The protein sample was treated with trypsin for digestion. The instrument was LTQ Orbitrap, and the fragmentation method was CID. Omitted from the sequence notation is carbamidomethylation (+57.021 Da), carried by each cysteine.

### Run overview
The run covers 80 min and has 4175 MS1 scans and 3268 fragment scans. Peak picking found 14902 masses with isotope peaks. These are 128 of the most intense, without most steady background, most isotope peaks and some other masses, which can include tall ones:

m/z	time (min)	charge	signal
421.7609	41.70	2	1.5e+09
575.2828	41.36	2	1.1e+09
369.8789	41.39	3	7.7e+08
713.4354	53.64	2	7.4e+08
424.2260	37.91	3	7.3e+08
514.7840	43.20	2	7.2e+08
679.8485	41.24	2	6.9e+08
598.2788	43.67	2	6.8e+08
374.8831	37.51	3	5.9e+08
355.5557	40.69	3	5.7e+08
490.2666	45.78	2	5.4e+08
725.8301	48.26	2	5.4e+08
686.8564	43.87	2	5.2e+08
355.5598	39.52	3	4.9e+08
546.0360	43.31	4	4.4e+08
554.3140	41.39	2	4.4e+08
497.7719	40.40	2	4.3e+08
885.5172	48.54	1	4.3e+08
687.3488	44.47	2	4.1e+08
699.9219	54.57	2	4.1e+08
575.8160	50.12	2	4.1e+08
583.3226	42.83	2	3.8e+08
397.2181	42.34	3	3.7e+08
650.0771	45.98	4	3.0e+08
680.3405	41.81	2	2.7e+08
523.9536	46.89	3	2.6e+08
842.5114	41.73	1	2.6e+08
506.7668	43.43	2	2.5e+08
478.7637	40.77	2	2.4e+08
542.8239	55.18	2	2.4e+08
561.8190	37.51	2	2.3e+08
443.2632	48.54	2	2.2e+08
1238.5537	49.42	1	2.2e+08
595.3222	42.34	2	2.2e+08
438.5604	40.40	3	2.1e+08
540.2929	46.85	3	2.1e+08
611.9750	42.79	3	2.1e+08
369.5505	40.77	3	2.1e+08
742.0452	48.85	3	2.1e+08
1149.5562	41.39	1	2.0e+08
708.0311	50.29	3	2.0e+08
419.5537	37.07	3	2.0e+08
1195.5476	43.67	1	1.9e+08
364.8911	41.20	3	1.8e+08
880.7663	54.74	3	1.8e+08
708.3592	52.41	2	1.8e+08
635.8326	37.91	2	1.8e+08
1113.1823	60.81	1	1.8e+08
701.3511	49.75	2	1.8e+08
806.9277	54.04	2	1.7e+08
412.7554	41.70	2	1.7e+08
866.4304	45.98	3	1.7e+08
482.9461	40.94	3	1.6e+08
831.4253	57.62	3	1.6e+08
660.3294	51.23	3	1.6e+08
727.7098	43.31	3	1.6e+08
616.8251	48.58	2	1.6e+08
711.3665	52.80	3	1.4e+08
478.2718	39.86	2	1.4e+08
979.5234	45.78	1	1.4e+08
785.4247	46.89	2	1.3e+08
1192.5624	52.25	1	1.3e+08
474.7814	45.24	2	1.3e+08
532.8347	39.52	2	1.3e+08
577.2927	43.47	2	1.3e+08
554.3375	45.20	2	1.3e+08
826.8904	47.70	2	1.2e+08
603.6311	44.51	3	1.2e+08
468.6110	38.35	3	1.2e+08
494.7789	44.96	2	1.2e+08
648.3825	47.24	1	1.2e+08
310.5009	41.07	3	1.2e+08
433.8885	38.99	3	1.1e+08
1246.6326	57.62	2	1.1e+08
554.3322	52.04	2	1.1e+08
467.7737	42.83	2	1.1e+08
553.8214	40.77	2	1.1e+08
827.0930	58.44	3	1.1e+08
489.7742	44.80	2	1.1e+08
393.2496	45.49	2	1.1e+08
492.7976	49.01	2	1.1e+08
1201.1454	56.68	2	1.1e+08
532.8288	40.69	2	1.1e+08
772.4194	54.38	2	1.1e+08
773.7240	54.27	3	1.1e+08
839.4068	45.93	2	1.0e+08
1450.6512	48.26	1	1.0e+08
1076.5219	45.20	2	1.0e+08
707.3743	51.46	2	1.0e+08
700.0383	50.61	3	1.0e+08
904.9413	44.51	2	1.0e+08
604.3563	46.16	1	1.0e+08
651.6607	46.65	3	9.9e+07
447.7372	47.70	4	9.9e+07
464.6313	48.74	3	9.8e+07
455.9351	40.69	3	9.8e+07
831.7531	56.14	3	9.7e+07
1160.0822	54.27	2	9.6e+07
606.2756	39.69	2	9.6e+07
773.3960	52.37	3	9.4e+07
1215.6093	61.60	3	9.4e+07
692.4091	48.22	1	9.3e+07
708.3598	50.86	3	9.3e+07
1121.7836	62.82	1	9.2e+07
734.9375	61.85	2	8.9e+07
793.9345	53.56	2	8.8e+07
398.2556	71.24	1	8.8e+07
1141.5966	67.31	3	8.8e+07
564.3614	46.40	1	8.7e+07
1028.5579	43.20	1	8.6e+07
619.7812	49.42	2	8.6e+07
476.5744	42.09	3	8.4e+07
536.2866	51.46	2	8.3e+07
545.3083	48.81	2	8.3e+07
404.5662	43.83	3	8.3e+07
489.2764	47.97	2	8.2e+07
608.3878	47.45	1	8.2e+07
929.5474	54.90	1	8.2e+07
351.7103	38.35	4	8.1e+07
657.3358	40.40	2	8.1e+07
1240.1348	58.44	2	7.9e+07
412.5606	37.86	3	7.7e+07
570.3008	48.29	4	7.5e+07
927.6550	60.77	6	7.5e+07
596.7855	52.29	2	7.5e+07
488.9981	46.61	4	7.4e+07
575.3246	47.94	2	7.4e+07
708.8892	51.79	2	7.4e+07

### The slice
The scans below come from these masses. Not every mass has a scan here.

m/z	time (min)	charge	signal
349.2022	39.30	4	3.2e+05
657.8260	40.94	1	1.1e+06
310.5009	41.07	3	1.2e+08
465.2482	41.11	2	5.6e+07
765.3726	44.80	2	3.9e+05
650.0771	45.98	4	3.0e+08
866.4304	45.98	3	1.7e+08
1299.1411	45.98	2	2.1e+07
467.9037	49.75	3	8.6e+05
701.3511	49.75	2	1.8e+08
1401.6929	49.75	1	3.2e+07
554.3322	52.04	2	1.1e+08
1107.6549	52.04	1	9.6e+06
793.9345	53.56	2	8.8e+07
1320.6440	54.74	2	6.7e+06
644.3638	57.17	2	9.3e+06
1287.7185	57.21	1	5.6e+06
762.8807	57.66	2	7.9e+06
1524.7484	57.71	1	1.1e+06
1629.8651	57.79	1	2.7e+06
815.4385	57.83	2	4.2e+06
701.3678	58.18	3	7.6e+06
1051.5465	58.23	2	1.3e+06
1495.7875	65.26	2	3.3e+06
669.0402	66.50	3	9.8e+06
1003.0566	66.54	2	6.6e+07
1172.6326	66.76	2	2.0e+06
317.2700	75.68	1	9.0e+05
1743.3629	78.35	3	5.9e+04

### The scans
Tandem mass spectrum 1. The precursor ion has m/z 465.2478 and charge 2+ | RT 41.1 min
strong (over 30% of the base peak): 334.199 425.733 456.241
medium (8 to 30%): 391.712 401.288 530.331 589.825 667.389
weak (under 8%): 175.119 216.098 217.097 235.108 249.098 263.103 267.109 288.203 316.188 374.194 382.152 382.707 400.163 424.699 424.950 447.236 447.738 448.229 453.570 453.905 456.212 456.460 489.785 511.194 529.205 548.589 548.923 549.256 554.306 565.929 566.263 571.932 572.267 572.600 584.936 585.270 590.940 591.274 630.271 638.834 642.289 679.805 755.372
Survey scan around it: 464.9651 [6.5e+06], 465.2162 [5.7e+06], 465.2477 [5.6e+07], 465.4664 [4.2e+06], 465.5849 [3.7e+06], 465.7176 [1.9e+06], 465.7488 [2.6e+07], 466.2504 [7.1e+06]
Best hit: FDHELIR
Est. probability: 50%
Alternative assignments: FDHLEIR (20%)
The order of two neighbouring residues is in doubt.
What each peak is (best match): y1 = 175.12 | a2 = 235.11 | internal HE-18 = 249.10 | b2 = 263.10 | internal HE = 267.11 | y2 = 288.20 | y5^2 = 334.20 | b3-18 = 382.15 | y6-18^2 = 382.71 | y6^2 = 391.71 | b3 = 400.16 | y3 = 401.29 | precursor-18^2 = 456.24 | b4-18 = 511.19 | b4 = 529.21 | y4 = 530.33 | b5 = 642.29 | y5 = 667.39 | b6 = 755.37

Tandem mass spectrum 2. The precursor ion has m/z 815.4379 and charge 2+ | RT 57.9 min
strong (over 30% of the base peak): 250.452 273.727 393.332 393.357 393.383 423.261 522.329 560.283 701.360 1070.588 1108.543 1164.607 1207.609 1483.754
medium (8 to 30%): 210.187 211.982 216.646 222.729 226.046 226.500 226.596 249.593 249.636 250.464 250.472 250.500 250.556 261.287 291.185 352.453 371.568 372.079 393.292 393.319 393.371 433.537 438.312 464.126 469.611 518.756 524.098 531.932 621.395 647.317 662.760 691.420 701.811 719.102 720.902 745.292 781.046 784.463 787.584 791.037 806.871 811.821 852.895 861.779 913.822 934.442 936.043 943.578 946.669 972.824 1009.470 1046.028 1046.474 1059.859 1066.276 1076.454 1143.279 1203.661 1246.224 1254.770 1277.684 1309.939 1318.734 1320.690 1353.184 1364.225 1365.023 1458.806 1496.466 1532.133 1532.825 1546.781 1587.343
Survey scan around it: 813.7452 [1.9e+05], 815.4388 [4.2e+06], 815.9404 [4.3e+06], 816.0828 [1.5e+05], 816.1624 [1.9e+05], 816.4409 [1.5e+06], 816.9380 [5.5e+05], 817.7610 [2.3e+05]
Best hit: [Carbamyl]-QFQLSAQYVVLYK
Est. probability: 90%
What each peak is: y3 = 423.26 | y4 = 522.33 | b4 = 560.28 | y5 = 621.40 | b5 = 647.32 | y12-18^2 = 720.90 | y6 = 784.46 | b8 = 1009.47 | y9 = 1070.59 | b9 = 1108.54 | b10 = 1207.61 | b11 = 1320.69 | y12 = 1458.81 | b12 = 1483.75

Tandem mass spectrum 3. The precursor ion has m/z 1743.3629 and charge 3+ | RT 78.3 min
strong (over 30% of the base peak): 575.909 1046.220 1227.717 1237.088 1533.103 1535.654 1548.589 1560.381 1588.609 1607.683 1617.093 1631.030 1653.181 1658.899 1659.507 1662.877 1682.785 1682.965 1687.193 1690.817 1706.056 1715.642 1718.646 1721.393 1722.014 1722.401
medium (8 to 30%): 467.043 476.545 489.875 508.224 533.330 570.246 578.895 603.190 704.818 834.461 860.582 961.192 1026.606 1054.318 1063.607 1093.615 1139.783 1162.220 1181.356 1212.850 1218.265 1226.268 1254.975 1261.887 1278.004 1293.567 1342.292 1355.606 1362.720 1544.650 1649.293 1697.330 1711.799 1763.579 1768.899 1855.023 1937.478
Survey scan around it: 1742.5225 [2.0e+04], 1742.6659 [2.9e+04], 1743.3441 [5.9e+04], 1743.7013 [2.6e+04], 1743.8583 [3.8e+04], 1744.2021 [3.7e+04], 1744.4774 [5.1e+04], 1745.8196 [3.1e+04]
Best hit: no reliable match

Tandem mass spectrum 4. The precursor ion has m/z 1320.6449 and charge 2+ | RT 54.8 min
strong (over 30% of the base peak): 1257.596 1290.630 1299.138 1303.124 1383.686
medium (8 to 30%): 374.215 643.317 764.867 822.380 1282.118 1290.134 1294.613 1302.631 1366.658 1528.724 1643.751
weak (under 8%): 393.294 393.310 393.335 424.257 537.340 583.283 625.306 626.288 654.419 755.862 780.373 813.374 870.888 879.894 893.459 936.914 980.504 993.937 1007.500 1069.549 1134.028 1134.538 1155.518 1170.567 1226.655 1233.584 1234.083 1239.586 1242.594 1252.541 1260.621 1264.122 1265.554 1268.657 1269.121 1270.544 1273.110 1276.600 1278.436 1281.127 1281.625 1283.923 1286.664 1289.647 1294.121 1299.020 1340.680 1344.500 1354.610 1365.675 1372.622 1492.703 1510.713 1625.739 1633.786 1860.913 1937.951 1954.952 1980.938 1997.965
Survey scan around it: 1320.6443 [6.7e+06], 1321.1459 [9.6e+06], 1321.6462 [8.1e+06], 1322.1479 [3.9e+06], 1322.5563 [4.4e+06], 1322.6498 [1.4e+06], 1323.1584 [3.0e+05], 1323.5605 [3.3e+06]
Best hit: [Carbamyl]-AILTLVNNDDRDSYNLHPGDAQR
Est. probability: 45%
What each peak is: y3 = 374.22 | b4-18 = 424.26 | b5-18 = 537.34 | y6-18 = 625.31 | y6-17 = 626.29 | y6 = 643.32 | b6 = 654.42 | y13-18^2 = 755.86 | y13^2 = 764.87 | y7 = 780.37 | y14-18^2 = 813.37 | y14^2 = 822.38 | y15-18^2 = 870.89 | y15^2 = 879.89 | y8 = 893.46 | y16^2 = 936.91 | b9-17 = 980.50 | y17^2 = 993.94 | y9 = 1007.50 | b20^2 = 1134.03 | b20^2 isotope = 1134.54 | y10 = 1170.57 | b22^2 = 1233.58 | b22^2 isotope = 1234.08 | y11-18 = 1239.59 | y11 = 1257.60 | b11 = 1268.66 | y12-18 = 1354.61 | b12-18 = 1365.68 | b12-17 = 1366.66 | y12 = 1372.62 | b12 = 1383.69 | y13-18 = 1510.71 | y13 = 1528.72 | y14-18 = 1625.74 | b14 = 1633.79 | y14 = 1643.75 | b16 = 1860.91 | b17-17 = 1980.94 | b17 = 1997.97

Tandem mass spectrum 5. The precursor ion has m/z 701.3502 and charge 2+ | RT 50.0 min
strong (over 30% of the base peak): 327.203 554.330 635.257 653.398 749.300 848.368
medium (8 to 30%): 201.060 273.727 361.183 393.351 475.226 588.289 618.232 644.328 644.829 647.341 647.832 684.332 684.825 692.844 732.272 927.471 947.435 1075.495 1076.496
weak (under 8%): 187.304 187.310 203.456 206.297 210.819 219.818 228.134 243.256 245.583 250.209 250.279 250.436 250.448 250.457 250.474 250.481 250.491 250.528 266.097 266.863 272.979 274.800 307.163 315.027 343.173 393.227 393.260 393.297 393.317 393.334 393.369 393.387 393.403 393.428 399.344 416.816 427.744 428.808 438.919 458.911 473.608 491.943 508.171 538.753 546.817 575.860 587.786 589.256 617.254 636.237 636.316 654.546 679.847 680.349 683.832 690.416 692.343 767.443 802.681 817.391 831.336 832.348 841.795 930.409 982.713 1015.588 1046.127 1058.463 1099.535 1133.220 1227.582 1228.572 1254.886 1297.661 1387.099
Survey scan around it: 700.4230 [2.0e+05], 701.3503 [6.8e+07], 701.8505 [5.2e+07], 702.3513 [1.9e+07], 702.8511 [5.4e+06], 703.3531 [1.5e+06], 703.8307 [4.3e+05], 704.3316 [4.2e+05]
Best hit: [Carbamyl]-ALVQVVNCNGER
Est. probability: 90%
What each peak is: b2 = 228.13 | b3 = 327.20 | y3-18 = 343.17 | y3 = 361.18 | y4 = 475.23 | b5 = 554.33 | y10^2 = 587.79 | y5-17 = 618.23 | y5 = 635.26 | y11^2 = 644.33 | b6 = 653.40 | precursor-18^2 = 692.34 | y6-17 = 732.27 | y6 = 749.30 | b7 = 767.44 | y7-17 = 831.34 | y7 = 848.37 | b8 = 927.47 | y8-17 = 930.41 | y8 = 947.44 | y9-17 = 1058.46 | y9 = 1075.50 | b11 = 1227.58

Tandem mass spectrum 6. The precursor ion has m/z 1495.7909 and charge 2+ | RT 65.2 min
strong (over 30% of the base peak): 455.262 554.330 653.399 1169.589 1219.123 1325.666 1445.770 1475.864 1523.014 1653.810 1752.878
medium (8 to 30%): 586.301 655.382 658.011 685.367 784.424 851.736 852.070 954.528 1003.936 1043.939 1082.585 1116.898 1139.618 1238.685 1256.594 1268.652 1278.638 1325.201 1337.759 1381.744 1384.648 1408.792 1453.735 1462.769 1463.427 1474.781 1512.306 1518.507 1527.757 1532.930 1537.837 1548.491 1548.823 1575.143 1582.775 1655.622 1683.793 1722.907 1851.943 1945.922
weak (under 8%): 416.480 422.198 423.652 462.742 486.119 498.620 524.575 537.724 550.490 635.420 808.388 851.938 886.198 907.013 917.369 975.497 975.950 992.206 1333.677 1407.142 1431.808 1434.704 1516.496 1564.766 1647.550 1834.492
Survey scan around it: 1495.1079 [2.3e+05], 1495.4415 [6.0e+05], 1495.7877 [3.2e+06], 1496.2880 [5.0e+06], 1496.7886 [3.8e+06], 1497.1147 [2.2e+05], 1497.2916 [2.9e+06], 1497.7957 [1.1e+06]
Best hit: M[Oxidation]EPSGSLFPSLVVVGHVVTLAAVWHWR
Est. probability: 35%
What each peak is: y9 = 1139.62 | y10 = 1238.69 | y11 = 1337.76 | y12 = 1474.78 | b16 = 1653.81 | b17 = 1752.88 | b18 = 1851.94

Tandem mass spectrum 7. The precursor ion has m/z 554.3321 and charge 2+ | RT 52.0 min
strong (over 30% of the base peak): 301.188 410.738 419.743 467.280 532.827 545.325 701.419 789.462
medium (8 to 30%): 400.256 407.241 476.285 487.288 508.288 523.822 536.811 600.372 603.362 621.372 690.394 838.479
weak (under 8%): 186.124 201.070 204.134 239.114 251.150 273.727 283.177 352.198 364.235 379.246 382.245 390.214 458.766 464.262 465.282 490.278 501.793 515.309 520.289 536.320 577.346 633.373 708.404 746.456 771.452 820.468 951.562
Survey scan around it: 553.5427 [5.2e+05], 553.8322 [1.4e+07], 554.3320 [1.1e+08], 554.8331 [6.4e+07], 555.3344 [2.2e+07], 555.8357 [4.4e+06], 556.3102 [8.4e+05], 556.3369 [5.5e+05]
Best hit: GVLHGVEVAVK
Est. probability: 98%
What each peak is: internal LH = 251.15 | a4 = 379.25 | b4 = 407.24 | y8-18^2 = 410.74 | y8^2 = 419.74 | b5 = 464.26 | y9-18^2 = 467.28 | y9^2 = 476.29 | y5 = 545.33 | y7 = 701.42 | y8-18 = 820.47 | y8 = 838.48 | y9 = 951.56

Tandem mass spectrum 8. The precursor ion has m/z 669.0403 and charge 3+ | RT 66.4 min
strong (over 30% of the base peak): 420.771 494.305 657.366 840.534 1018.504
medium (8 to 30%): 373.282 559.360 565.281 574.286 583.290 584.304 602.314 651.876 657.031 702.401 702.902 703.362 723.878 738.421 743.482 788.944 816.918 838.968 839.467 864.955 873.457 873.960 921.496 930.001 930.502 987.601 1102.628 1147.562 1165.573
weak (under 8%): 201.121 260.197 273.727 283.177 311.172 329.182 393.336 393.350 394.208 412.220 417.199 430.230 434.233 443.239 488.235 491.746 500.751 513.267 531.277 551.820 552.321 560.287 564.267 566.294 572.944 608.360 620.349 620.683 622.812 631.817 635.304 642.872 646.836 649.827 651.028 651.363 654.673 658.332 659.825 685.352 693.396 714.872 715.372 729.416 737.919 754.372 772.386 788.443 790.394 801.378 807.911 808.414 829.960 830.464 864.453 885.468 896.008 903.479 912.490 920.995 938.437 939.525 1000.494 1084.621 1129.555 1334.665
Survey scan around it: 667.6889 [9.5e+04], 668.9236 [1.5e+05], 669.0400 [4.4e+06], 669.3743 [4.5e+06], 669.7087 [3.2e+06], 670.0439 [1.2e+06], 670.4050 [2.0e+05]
Best hit: AGSITTATSLDFPALWLLK
Est. probability: 99%
What each peak is: y2 = 260.20 | b4-18 = 311.17 | b4 = 329.18 | y3 = 373.28 | b5-18 = 412.22 | internal TSLD = 417.20 | y7^2 = 420.77 | b5 = 430.23 | y8^2 = 494.31 | b6-18 = 513.27 | b6 = 531.28 | y9^2 = 551.82 | y4 = 559.36 | b7-18 = 584.30 | b7 = 602.31 | y10^2 = 608.36 | y11-18^2 = 642.87 | y11^2 = 651.88 | b8-18 = 685.35 | y12-18^2 = 693.40 | y12^2 = 702.40 | y12^2 isotope = 702.90 | b8 = 703.36 | y13^2 = 737.92 | y13^2 isotope = 738.42 | y6 = 743.48 | b9-18 = 772.39 | y14^2 = 788.44 | y14^2 isotope = 788.94 | b9 = 790.39 | y15-18^2 = 829.96 | y15-18^2 isotope = 830.46 | y15^2 = 838.97 | y15^2 isotope = 839.47 | y7 = 840.53 | b10-18 = 885.47 | b10 = 903.48 | y8 = 987.60 | b11-18 = 1000.49 | b11 = 1018.50 | y9-18 = 1084.62 | y9 = 1102.63 | b12-18 = 1147.56 | b12 = 1165.57

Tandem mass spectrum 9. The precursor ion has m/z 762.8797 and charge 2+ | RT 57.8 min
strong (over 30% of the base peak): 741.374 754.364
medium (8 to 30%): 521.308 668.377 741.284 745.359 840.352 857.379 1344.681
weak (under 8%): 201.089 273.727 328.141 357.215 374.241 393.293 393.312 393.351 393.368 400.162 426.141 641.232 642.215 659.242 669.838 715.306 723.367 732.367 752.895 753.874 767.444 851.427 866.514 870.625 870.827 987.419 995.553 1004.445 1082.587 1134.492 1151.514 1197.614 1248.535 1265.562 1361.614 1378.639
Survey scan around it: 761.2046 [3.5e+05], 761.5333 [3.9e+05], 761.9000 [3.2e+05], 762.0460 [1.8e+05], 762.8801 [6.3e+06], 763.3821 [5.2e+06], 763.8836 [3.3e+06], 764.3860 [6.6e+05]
Best hit: [Carbamyl]-HFDSEVVFFNIK
Est. probability: 85%
What each peak is: b2 = 328.14 | y3-17 = 357.22 | y3 = 374.24 | y4 = 521.31 | b5-18 = 641.23 | b5 = 659.24 | y5 = 668.38 | precursor-18^2 = 753.87 | precursor-17^2 = 754.36 | y6 = 767.44 | b7 = 857.38 | y7 = 866.51 | y8 = 995.55 | b8 = 1004.45 | y9 = 1082.59 | b9 = 1151.51 | y10 = 1197.61 | b10-17 = 1248.54 | b10 = 1265.56 | y11 = 1344.68 | b11-17 = 1361.61 | b11 = 1378.64

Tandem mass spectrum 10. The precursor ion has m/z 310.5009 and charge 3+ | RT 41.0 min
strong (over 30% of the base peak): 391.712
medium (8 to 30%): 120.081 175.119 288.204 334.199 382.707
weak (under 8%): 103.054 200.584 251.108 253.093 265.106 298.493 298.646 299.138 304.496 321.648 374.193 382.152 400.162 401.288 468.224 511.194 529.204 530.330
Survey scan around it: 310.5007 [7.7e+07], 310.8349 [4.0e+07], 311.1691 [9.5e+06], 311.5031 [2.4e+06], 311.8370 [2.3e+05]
Best hit: HFDEILR
Est. probability: 80%
What each peak is: imm F = 120.08 | y1 = 175.12 | b3^2 = 200.58 | b4^2 = 265.11 | y2 = 288.20 | precursor-18^3 = 304.50 | b5^2 = 321.65 | b3-18 = 382.15 | b3 = 400.16 | y3 = 401.29 | b4-18 = 511.19 | b4 = 529.20 | y4 = 530.33

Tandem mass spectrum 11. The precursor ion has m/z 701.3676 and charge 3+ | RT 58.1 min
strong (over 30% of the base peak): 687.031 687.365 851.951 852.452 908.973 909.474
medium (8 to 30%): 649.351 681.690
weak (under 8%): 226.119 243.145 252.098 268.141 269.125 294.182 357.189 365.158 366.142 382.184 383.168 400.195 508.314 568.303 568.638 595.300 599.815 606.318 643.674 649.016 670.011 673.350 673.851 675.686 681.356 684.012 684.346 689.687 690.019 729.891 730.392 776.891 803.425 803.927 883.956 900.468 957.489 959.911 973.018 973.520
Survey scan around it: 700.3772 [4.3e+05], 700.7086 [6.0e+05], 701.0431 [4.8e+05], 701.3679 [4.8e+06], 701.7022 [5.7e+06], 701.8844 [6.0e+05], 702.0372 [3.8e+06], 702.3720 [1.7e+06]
Best hit: [Carbamyl]-NKNPFLFGSNRFETLFK
Est. probability: 85%
What each peak is: b2-18 = 268.14 | b2-17 = 269.13 | y2 = 294.18 | b3-18 = 382.18 | b3-17 = 383.17 | b3 = 400.20 | y4 = 508.31 | y14^3 = 568.30 | y14^3 isotope = 568.64 | y10^2 = 599.82 | y15^3 = 606.32 | y16^3 = 649.02 | y16^3 isotope = 649.35 | y11^2 = 673.35 | y11^2 isotope = 673.85 | y12^2 = 729.89 | y12^2 isotope = 730.39 | y13^2 = 803.43 | y13^2 isotope = 803.93 | y14^2 = 851.95 | y14^2 isotope = 852.45 | y15-17^2 = 900.47 | y15^2 = 908.97 | y15^2 isotope = 909.47 | y16^2 = 973.02 | y16^2 isotope = 973.52

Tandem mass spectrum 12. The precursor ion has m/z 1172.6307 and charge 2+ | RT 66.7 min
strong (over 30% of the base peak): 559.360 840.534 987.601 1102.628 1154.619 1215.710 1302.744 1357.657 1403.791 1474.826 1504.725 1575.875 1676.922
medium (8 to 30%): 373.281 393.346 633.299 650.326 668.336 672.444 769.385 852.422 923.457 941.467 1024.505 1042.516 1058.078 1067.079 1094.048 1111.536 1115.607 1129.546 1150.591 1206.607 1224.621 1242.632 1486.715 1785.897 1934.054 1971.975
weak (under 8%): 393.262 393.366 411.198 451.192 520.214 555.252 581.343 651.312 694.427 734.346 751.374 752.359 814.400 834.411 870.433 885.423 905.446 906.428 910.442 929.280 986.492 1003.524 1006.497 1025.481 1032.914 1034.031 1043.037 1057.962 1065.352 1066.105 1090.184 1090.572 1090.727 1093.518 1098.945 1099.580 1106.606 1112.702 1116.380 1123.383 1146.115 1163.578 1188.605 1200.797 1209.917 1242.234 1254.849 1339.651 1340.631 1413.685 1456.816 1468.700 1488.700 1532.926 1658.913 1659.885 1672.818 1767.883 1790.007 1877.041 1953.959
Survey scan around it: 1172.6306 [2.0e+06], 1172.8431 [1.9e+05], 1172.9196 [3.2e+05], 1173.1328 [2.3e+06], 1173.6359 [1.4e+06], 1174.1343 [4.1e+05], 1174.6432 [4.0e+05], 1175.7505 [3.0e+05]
Compared with scan 8, this peptide measures about 339.15 Da heavier. Shared peaks include that scan's y3, y4, y7, y8 and y9. Moved by the same mass: that scan's b4 to 668.34 (b7 here), b5 to 769.39 (b8 here), b6 to 870.43 (b9 here), b7 to 941.47 (b10 here), b8 to 1042.52 (b11 here).
Best hit: NPQAGSITTATSLDFPALWLLK
Est. probability: 99%
What each peak is: y3 = 373.28 | b4 = 411.20 | b5-17 = 451.19 | b6 = 555.25 | y4 = 559.36 | internal PALWL = 581.34 | b7-18 = 650.33 | b7-17 = 651.31 | b7 = 668.34 | y5 = 672.44 | internal PALWLL = 694.43 | b8-18 = 751.37 | b8-17 = 752.36 | b8 = 769.39 | y7 = 840.53 | b9-18 = 852.42 | b9 = 870.43 | b10-18 = 923.46 | b10 = 941.47 | y8 = 987.60 | b11-18 = 1024.51 | b11-17 = 1025.48 | b11 = 1042.52 | y20-18^2 = 1058.08 | y20^2 = 1067.08 | y9 = 1102.63 | y21-18^2 = 1106.61 | b12-18 = 1111.54 | y21^2 = 1115.61 | b12 = 1129.55 | y10 = 1215.71 | b13-18 = 1224.62 | b13 = 1242.63 | y11 = 1302.74 | b14-18 = 1339.65 | b14-17 = 1340.63 | b14 = 1357.66 | y12 = 1403.79 | y13-18 = 1456.82 | y13 = 1474.83 | b15-18 = 1486.72 | b15 = 1504.73 | y14 = 1575.88 | y15-18 = 1658.91 | y15-17 = 1659.89 | b17 = 1672.82 | y15 = 1676.92 | b18-18 = 1767.88 | b18 = 1785.90 | y16 = 1790.01 | y17 = 1877.04 | y18 = 1934.05 | b19-18 = 1953.96 | b19 = 1971.98

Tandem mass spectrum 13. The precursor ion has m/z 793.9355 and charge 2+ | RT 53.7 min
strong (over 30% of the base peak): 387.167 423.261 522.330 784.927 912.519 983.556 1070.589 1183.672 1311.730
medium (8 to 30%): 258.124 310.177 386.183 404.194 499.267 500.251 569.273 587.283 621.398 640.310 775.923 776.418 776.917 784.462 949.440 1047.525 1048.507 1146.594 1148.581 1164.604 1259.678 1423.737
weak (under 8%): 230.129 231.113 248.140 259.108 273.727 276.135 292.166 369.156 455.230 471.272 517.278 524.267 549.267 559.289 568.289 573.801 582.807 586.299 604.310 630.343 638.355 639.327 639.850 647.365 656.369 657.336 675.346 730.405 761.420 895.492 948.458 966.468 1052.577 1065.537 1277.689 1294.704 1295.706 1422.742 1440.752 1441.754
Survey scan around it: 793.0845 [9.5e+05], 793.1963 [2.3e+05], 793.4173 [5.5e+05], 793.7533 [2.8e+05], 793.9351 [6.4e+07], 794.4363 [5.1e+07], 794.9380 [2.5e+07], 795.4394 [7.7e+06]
Relative to scan 2, this peptide measures about 43.00 Da lighter. Shared peaks include that scan's y3, y4, y5, y6 and y9. Moved by the same mass: scan 2's b4 to 517.28, b5 to 604.31, b8 to 966.47, b9 to 1065.54, b10 to 1164.60.
Best hit: QFQLSAQYVVLYK
Est. probability: 99%
What each peak is: a2 = 248.14 | b2-18 = 258.12 | b2-17 = 259.11 | b2 = 276.14 | y2-18 = 292.17 | y2 = 310.18 | b3-18 = 386.18 | b3-17 = 387.17 | b3 = 404.19 | y3 = 423.26 | b4-18 = 499.27 | b4-17 = 500.25 | b4 = 517.28 | y4 = 522.33 | b5-18 = 586.30 | b5-17 = 587.28 | b5 = 604.31 | y5 = 621.40 | y11-18^2 = 647.37 | y11^2 = 656.37 | b6-18 = 657.34 | b6 = 675.35 | y6 = 784.46 | precursor-18^2 = 784.93 | y7-17 = 895.49 | y7 = 912.52 | b8-18 = 948.46 | b8-17 = 949.44 | b8 = 966.47 | y8 = 983.56 | b9-18 = 1047.53 | b9-17 = 1048.51 | y9-18 = 1052.58 | b9 = 1065.54 | y9 = 1070.59 | b10-18 = 1146.59 | b10 = 1164.60 | y10 = 1183.67 | b11-18 = 1259.68 | b11 = 1277.69 | y11-17 = 1294.70 | y11 = 1311.73 | b12-18 = 1422.74 | b12-17 = 1423.74 | b12 = 1440.75 | b12 isotope = 1441.75

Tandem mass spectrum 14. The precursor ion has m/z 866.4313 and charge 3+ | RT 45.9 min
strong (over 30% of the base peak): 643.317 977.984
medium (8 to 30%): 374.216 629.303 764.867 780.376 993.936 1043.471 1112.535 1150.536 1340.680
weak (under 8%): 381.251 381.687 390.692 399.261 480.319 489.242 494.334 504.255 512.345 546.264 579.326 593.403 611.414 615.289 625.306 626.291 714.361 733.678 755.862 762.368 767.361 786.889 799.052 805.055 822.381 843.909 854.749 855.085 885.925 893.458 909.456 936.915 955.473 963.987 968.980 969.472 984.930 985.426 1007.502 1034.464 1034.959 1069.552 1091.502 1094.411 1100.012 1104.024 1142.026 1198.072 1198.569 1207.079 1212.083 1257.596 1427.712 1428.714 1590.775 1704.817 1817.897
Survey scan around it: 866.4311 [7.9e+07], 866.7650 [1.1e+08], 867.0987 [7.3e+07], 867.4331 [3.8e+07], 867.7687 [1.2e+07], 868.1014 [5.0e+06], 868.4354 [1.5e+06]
Best hit: AILTLVNNDDRDSYNLHPGDAQR
Est. probability: 99%
What each peak is: y3 = 374.22 | b4-18 = 381.25 | y7-18^2 = 381.69 | y7^2 = 390.69 | b4 = 399.26 | y4 = 489.24 | b5-18 = 494.33 | y9^2 = 504.26 | b5 = 512.35 | y5 = 546.26 | b6-18 = 593.40 | b6 = 611.41 | y6-18 = 625.31 | y6-17 = 626.29 | y11^2 = 629.30 | y6 = 643.32 | b13^2 = 714.36 | y13-18^2 = 755.86 | y7-18 = 762.37 | y13^2 = 764.87 | y20^3 = 767.36 | y7 = 780.38 | b14-18^2 = 786.89 | y21^3 = 805.06 | y14^2 = 822.38 | b15-18^2 = 843.91 | y8 = 893.46 | b16^2 = 909.46 | y16^2 = 936.92 | b17-18^2 = 968.98 | b17-17^2 = 969.47 | b17^2 = 977.98 | y17-18^2 = 984.93 | y17-17^2 = 985.43 | y17^2 = 993.94 | y9 = 1007.50 | y18-18^2 = 1034.46 | y18-17^2 = 1034.96 | y18^2 = 1043.47 | b10 = 1069.55 | y19-17^2 = 1091.50 | y19^2 = 1100.01 | b20-17^2 = 1104.02 | b20^2 = 1112.54 | y20-17^2 = 1142.03 | y20^2 = 1150.54 | y21-18^2 = 1198.07 | y21-17^2 = 1198.57 | y21^2 = 1207.08 | b22^2 = 1212.08 | y11 = 1257.60 | b12 = 1340.68 | b13 = 1427.71 | b13 isotope = 1428.71 | b14 = 1590.78 | b15 = 1704.82 | b16 = 1817.90

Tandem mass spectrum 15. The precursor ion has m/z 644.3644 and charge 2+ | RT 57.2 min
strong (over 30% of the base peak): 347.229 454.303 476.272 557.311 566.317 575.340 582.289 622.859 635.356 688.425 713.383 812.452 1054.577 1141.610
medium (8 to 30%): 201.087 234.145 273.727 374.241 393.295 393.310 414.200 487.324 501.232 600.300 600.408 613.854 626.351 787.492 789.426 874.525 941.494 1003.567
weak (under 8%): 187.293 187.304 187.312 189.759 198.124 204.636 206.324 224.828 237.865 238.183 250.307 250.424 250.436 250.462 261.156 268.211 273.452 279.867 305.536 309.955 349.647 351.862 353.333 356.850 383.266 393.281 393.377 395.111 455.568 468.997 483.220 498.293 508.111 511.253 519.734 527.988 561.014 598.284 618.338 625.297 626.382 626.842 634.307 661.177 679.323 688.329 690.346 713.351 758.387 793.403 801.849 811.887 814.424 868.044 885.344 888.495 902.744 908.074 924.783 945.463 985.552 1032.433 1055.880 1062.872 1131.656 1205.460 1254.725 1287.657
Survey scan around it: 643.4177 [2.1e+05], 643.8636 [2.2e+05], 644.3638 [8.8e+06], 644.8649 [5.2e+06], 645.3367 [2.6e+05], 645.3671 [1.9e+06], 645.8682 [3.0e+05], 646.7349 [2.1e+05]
Best hit: [Carbamyl]-LQESVIVEISK
Est. probability: 90%
What each peak is: y2 = 234.15 | y3 = 347.23 | b3 = 414.20 | y4 = 476.27 | b4-18 = 483.22 | b4 = 501.23 | y10-18^2 = 557.31 | y10^2 = 566.32 | y5 = 575.34 | b5-18 = 582.29 | b5 = 600.30 | precursor-18^2 = 635.36 | y6 = 688.43 | b6 = 713.38 | y7 = 787.49 | b7 = 812.45 | y8 = 874.53 | b8 = 941.49 | y9-18 = 985.55 | y9 = 1003.57 | b9 = 1054.58 | b10 = 1141.61

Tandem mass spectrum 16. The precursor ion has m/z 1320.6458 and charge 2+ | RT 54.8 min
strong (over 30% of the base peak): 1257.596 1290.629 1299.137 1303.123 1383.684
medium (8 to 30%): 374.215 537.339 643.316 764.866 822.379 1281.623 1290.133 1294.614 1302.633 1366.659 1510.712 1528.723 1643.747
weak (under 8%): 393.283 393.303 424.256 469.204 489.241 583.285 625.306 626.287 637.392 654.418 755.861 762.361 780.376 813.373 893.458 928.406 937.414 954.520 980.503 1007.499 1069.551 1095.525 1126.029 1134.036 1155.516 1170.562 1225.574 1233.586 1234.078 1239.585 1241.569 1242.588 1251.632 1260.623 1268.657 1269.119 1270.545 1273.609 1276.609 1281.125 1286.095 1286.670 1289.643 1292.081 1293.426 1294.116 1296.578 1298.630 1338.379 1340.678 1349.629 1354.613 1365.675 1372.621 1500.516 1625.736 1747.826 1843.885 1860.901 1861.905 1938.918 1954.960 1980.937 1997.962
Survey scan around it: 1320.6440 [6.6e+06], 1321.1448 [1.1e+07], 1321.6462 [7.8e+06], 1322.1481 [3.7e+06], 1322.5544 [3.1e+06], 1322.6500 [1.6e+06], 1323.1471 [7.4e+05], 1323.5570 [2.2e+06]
Best hit: no reliable match

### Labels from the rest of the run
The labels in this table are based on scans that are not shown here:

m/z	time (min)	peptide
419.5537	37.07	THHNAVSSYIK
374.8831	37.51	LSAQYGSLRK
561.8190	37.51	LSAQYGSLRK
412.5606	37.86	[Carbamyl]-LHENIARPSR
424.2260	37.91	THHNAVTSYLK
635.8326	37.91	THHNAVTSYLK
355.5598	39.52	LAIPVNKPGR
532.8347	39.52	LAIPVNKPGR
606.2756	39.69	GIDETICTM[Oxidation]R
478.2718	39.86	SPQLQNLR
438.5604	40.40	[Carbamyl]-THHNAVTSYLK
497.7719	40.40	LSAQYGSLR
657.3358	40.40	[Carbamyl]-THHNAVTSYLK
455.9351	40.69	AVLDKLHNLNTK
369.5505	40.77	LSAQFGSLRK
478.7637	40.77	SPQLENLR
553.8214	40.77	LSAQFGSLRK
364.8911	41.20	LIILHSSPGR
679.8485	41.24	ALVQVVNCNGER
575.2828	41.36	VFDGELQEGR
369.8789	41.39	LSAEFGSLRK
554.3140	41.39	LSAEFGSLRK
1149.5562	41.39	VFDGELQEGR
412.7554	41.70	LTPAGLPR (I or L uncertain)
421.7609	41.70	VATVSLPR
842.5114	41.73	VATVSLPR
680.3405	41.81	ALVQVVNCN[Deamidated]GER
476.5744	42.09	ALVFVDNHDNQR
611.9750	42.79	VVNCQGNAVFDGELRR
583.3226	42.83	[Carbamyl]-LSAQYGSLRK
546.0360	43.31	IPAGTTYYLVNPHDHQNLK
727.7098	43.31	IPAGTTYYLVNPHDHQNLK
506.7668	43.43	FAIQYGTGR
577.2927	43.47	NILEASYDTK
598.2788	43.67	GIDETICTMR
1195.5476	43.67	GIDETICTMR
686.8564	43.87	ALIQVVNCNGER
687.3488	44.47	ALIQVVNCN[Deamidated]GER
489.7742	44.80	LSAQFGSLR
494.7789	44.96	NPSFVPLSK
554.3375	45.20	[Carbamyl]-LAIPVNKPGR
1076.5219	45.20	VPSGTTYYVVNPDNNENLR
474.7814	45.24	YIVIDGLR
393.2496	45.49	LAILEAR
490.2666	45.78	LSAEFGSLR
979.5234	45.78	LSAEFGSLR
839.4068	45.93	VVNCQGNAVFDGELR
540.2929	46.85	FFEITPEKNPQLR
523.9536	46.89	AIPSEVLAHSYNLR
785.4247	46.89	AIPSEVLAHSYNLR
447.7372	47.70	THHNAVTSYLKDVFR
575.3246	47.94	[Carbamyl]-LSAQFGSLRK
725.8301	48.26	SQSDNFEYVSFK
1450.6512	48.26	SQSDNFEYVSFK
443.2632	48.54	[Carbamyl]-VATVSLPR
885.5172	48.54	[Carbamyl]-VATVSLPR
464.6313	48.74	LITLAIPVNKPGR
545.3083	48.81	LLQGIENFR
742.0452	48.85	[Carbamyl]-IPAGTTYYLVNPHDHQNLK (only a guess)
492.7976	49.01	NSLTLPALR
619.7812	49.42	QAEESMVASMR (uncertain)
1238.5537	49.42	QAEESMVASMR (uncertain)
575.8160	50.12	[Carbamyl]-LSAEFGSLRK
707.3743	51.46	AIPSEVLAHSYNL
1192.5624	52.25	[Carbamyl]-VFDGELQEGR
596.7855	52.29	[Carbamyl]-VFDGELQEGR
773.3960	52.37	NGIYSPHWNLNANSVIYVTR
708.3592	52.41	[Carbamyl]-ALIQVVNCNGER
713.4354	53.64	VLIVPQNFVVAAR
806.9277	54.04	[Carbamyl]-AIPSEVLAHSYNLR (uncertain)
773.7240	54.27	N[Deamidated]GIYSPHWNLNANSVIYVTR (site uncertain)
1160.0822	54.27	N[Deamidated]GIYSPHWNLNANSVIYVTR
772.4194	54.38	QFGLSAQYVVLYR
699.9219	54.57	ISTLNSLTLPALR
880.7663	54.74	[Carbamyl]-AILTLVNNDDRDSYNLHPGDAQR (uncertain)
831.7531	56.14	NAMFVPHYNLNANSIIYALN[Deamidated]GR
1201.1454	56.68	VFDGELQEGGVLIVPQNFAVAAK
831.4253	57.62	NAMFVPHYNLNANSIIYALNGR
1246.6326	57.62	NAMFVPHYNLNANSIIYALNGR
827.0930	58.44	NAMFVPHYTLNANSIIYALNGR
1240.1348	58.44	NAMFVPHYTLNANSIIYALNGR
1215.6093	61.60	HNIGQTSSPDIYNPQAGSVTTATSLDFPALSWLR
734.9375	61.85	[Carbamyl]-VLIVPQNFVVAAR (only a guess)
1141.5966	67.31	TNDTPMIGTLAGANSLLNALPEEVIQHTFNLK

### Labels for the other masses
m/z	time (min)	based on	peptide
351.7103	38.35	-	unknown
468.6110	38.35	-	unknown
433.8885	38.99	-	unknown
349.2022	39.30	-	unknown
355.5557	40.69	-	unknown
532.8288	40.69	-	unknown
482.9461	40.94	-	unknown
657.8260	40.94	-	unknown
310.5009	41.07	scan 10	HFDEILR (uncertain)
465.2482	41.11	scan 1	FDHELIR (only a guess)
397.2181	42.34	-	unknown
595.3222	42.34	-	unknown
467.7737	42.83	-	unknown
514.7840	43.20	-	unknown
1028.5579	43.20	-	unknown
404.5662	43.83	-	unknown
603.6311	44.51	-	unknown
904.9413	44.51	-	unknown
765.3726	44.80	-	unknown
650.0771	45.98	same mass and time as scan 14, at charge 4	AILTLVNNDDRDSYNLHPGDAQR
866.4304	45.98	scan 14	AILTLVNNDDRDSYNLHPGDAQR
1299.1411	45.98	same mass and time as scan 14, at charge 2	AILTLVNNDDRDSYNLHPGDAQR
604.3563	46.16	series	likely an ethoxylated polymer, in a series 44.026 Da apart in neutral mass
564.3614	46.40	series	likely an ethoxylated polymer, in a series 44.026 Da apart in neutral mass
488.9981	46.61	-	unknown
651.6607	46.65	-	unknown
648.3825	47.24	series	likely an ethoxylated polymer, in a series 44.026 Da apart in neutral mass
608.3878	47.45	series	likely an ethoxylated polymer, in a series 44.026 Da apart in neutral mass
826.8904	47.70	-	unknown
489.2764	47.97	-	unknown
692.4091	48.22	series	likely an ethoxylated polymer, in a series 44.026 Da apart in neutral mass
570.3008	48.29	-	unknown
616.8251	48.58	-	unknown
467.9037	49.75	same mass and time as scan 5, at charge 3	[Carbamyl]-ALVQVVNCNGER
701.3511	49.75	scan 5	[Carbamyl]-ALVQVVNCNGER
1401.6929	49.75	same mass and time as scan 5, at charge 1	[Carbamyl]-ALVQVVNCNGER
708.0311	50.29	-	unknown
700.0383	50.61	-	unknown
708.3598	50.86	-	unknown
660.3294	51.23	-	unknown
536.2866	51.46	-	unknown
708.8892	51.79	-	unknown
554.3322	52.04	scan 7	GVLHGVEVAVK
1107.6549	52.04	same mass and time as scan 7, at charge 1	GVLHGVEVAVK
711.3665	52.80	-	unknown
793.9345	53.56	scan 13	QFQLSAQYVVLYK
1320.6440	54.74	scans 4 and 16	[Carbamyl]-AILTLVNNDDRDSYNLHPGDAQR (only a guess)
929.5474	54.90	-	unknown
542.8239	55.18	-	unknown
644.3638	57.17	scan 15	[Carbamyl]-LQESVIVEISK
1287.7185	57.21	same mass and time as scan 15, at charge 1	[Carbamyl]-LQESVIVEISK
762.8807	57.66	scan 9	[Carbamyl]-HFDSEVVFFNIK
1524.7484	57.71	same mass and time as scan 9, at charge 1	[Carbamyl]-HFDSEVVFFNIK
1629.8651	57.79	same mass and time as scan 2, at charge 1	[Carbamyl]-QFQLSAQYVVLYK
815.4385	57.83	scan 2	[Carbamyl]-QFQLSAQYVVLYK
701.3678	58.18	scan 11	[Carbamyl]-NKNPFLFGSNRFETLFK
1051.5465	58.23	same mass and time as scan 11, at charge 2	[Carbamyl]-NKNPFLFGSNRFETLFK
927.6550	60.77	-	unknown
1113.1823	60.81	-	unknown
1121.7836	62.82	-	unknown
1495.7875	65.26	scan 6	M[Oxidation]EPSGSLFPSLVVVGHVVTLAAVWHWR (only a guess)
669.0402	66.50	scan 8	AGSITTATSLDFPALWLLK
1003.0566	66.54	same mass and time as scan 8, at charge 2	AGSITTATSLDFPALWLLK
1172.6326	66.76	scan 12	NPQAGSITTATSLDFPALWLLK
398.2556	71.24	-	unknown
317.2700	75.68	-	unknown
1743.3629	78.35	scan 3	unknown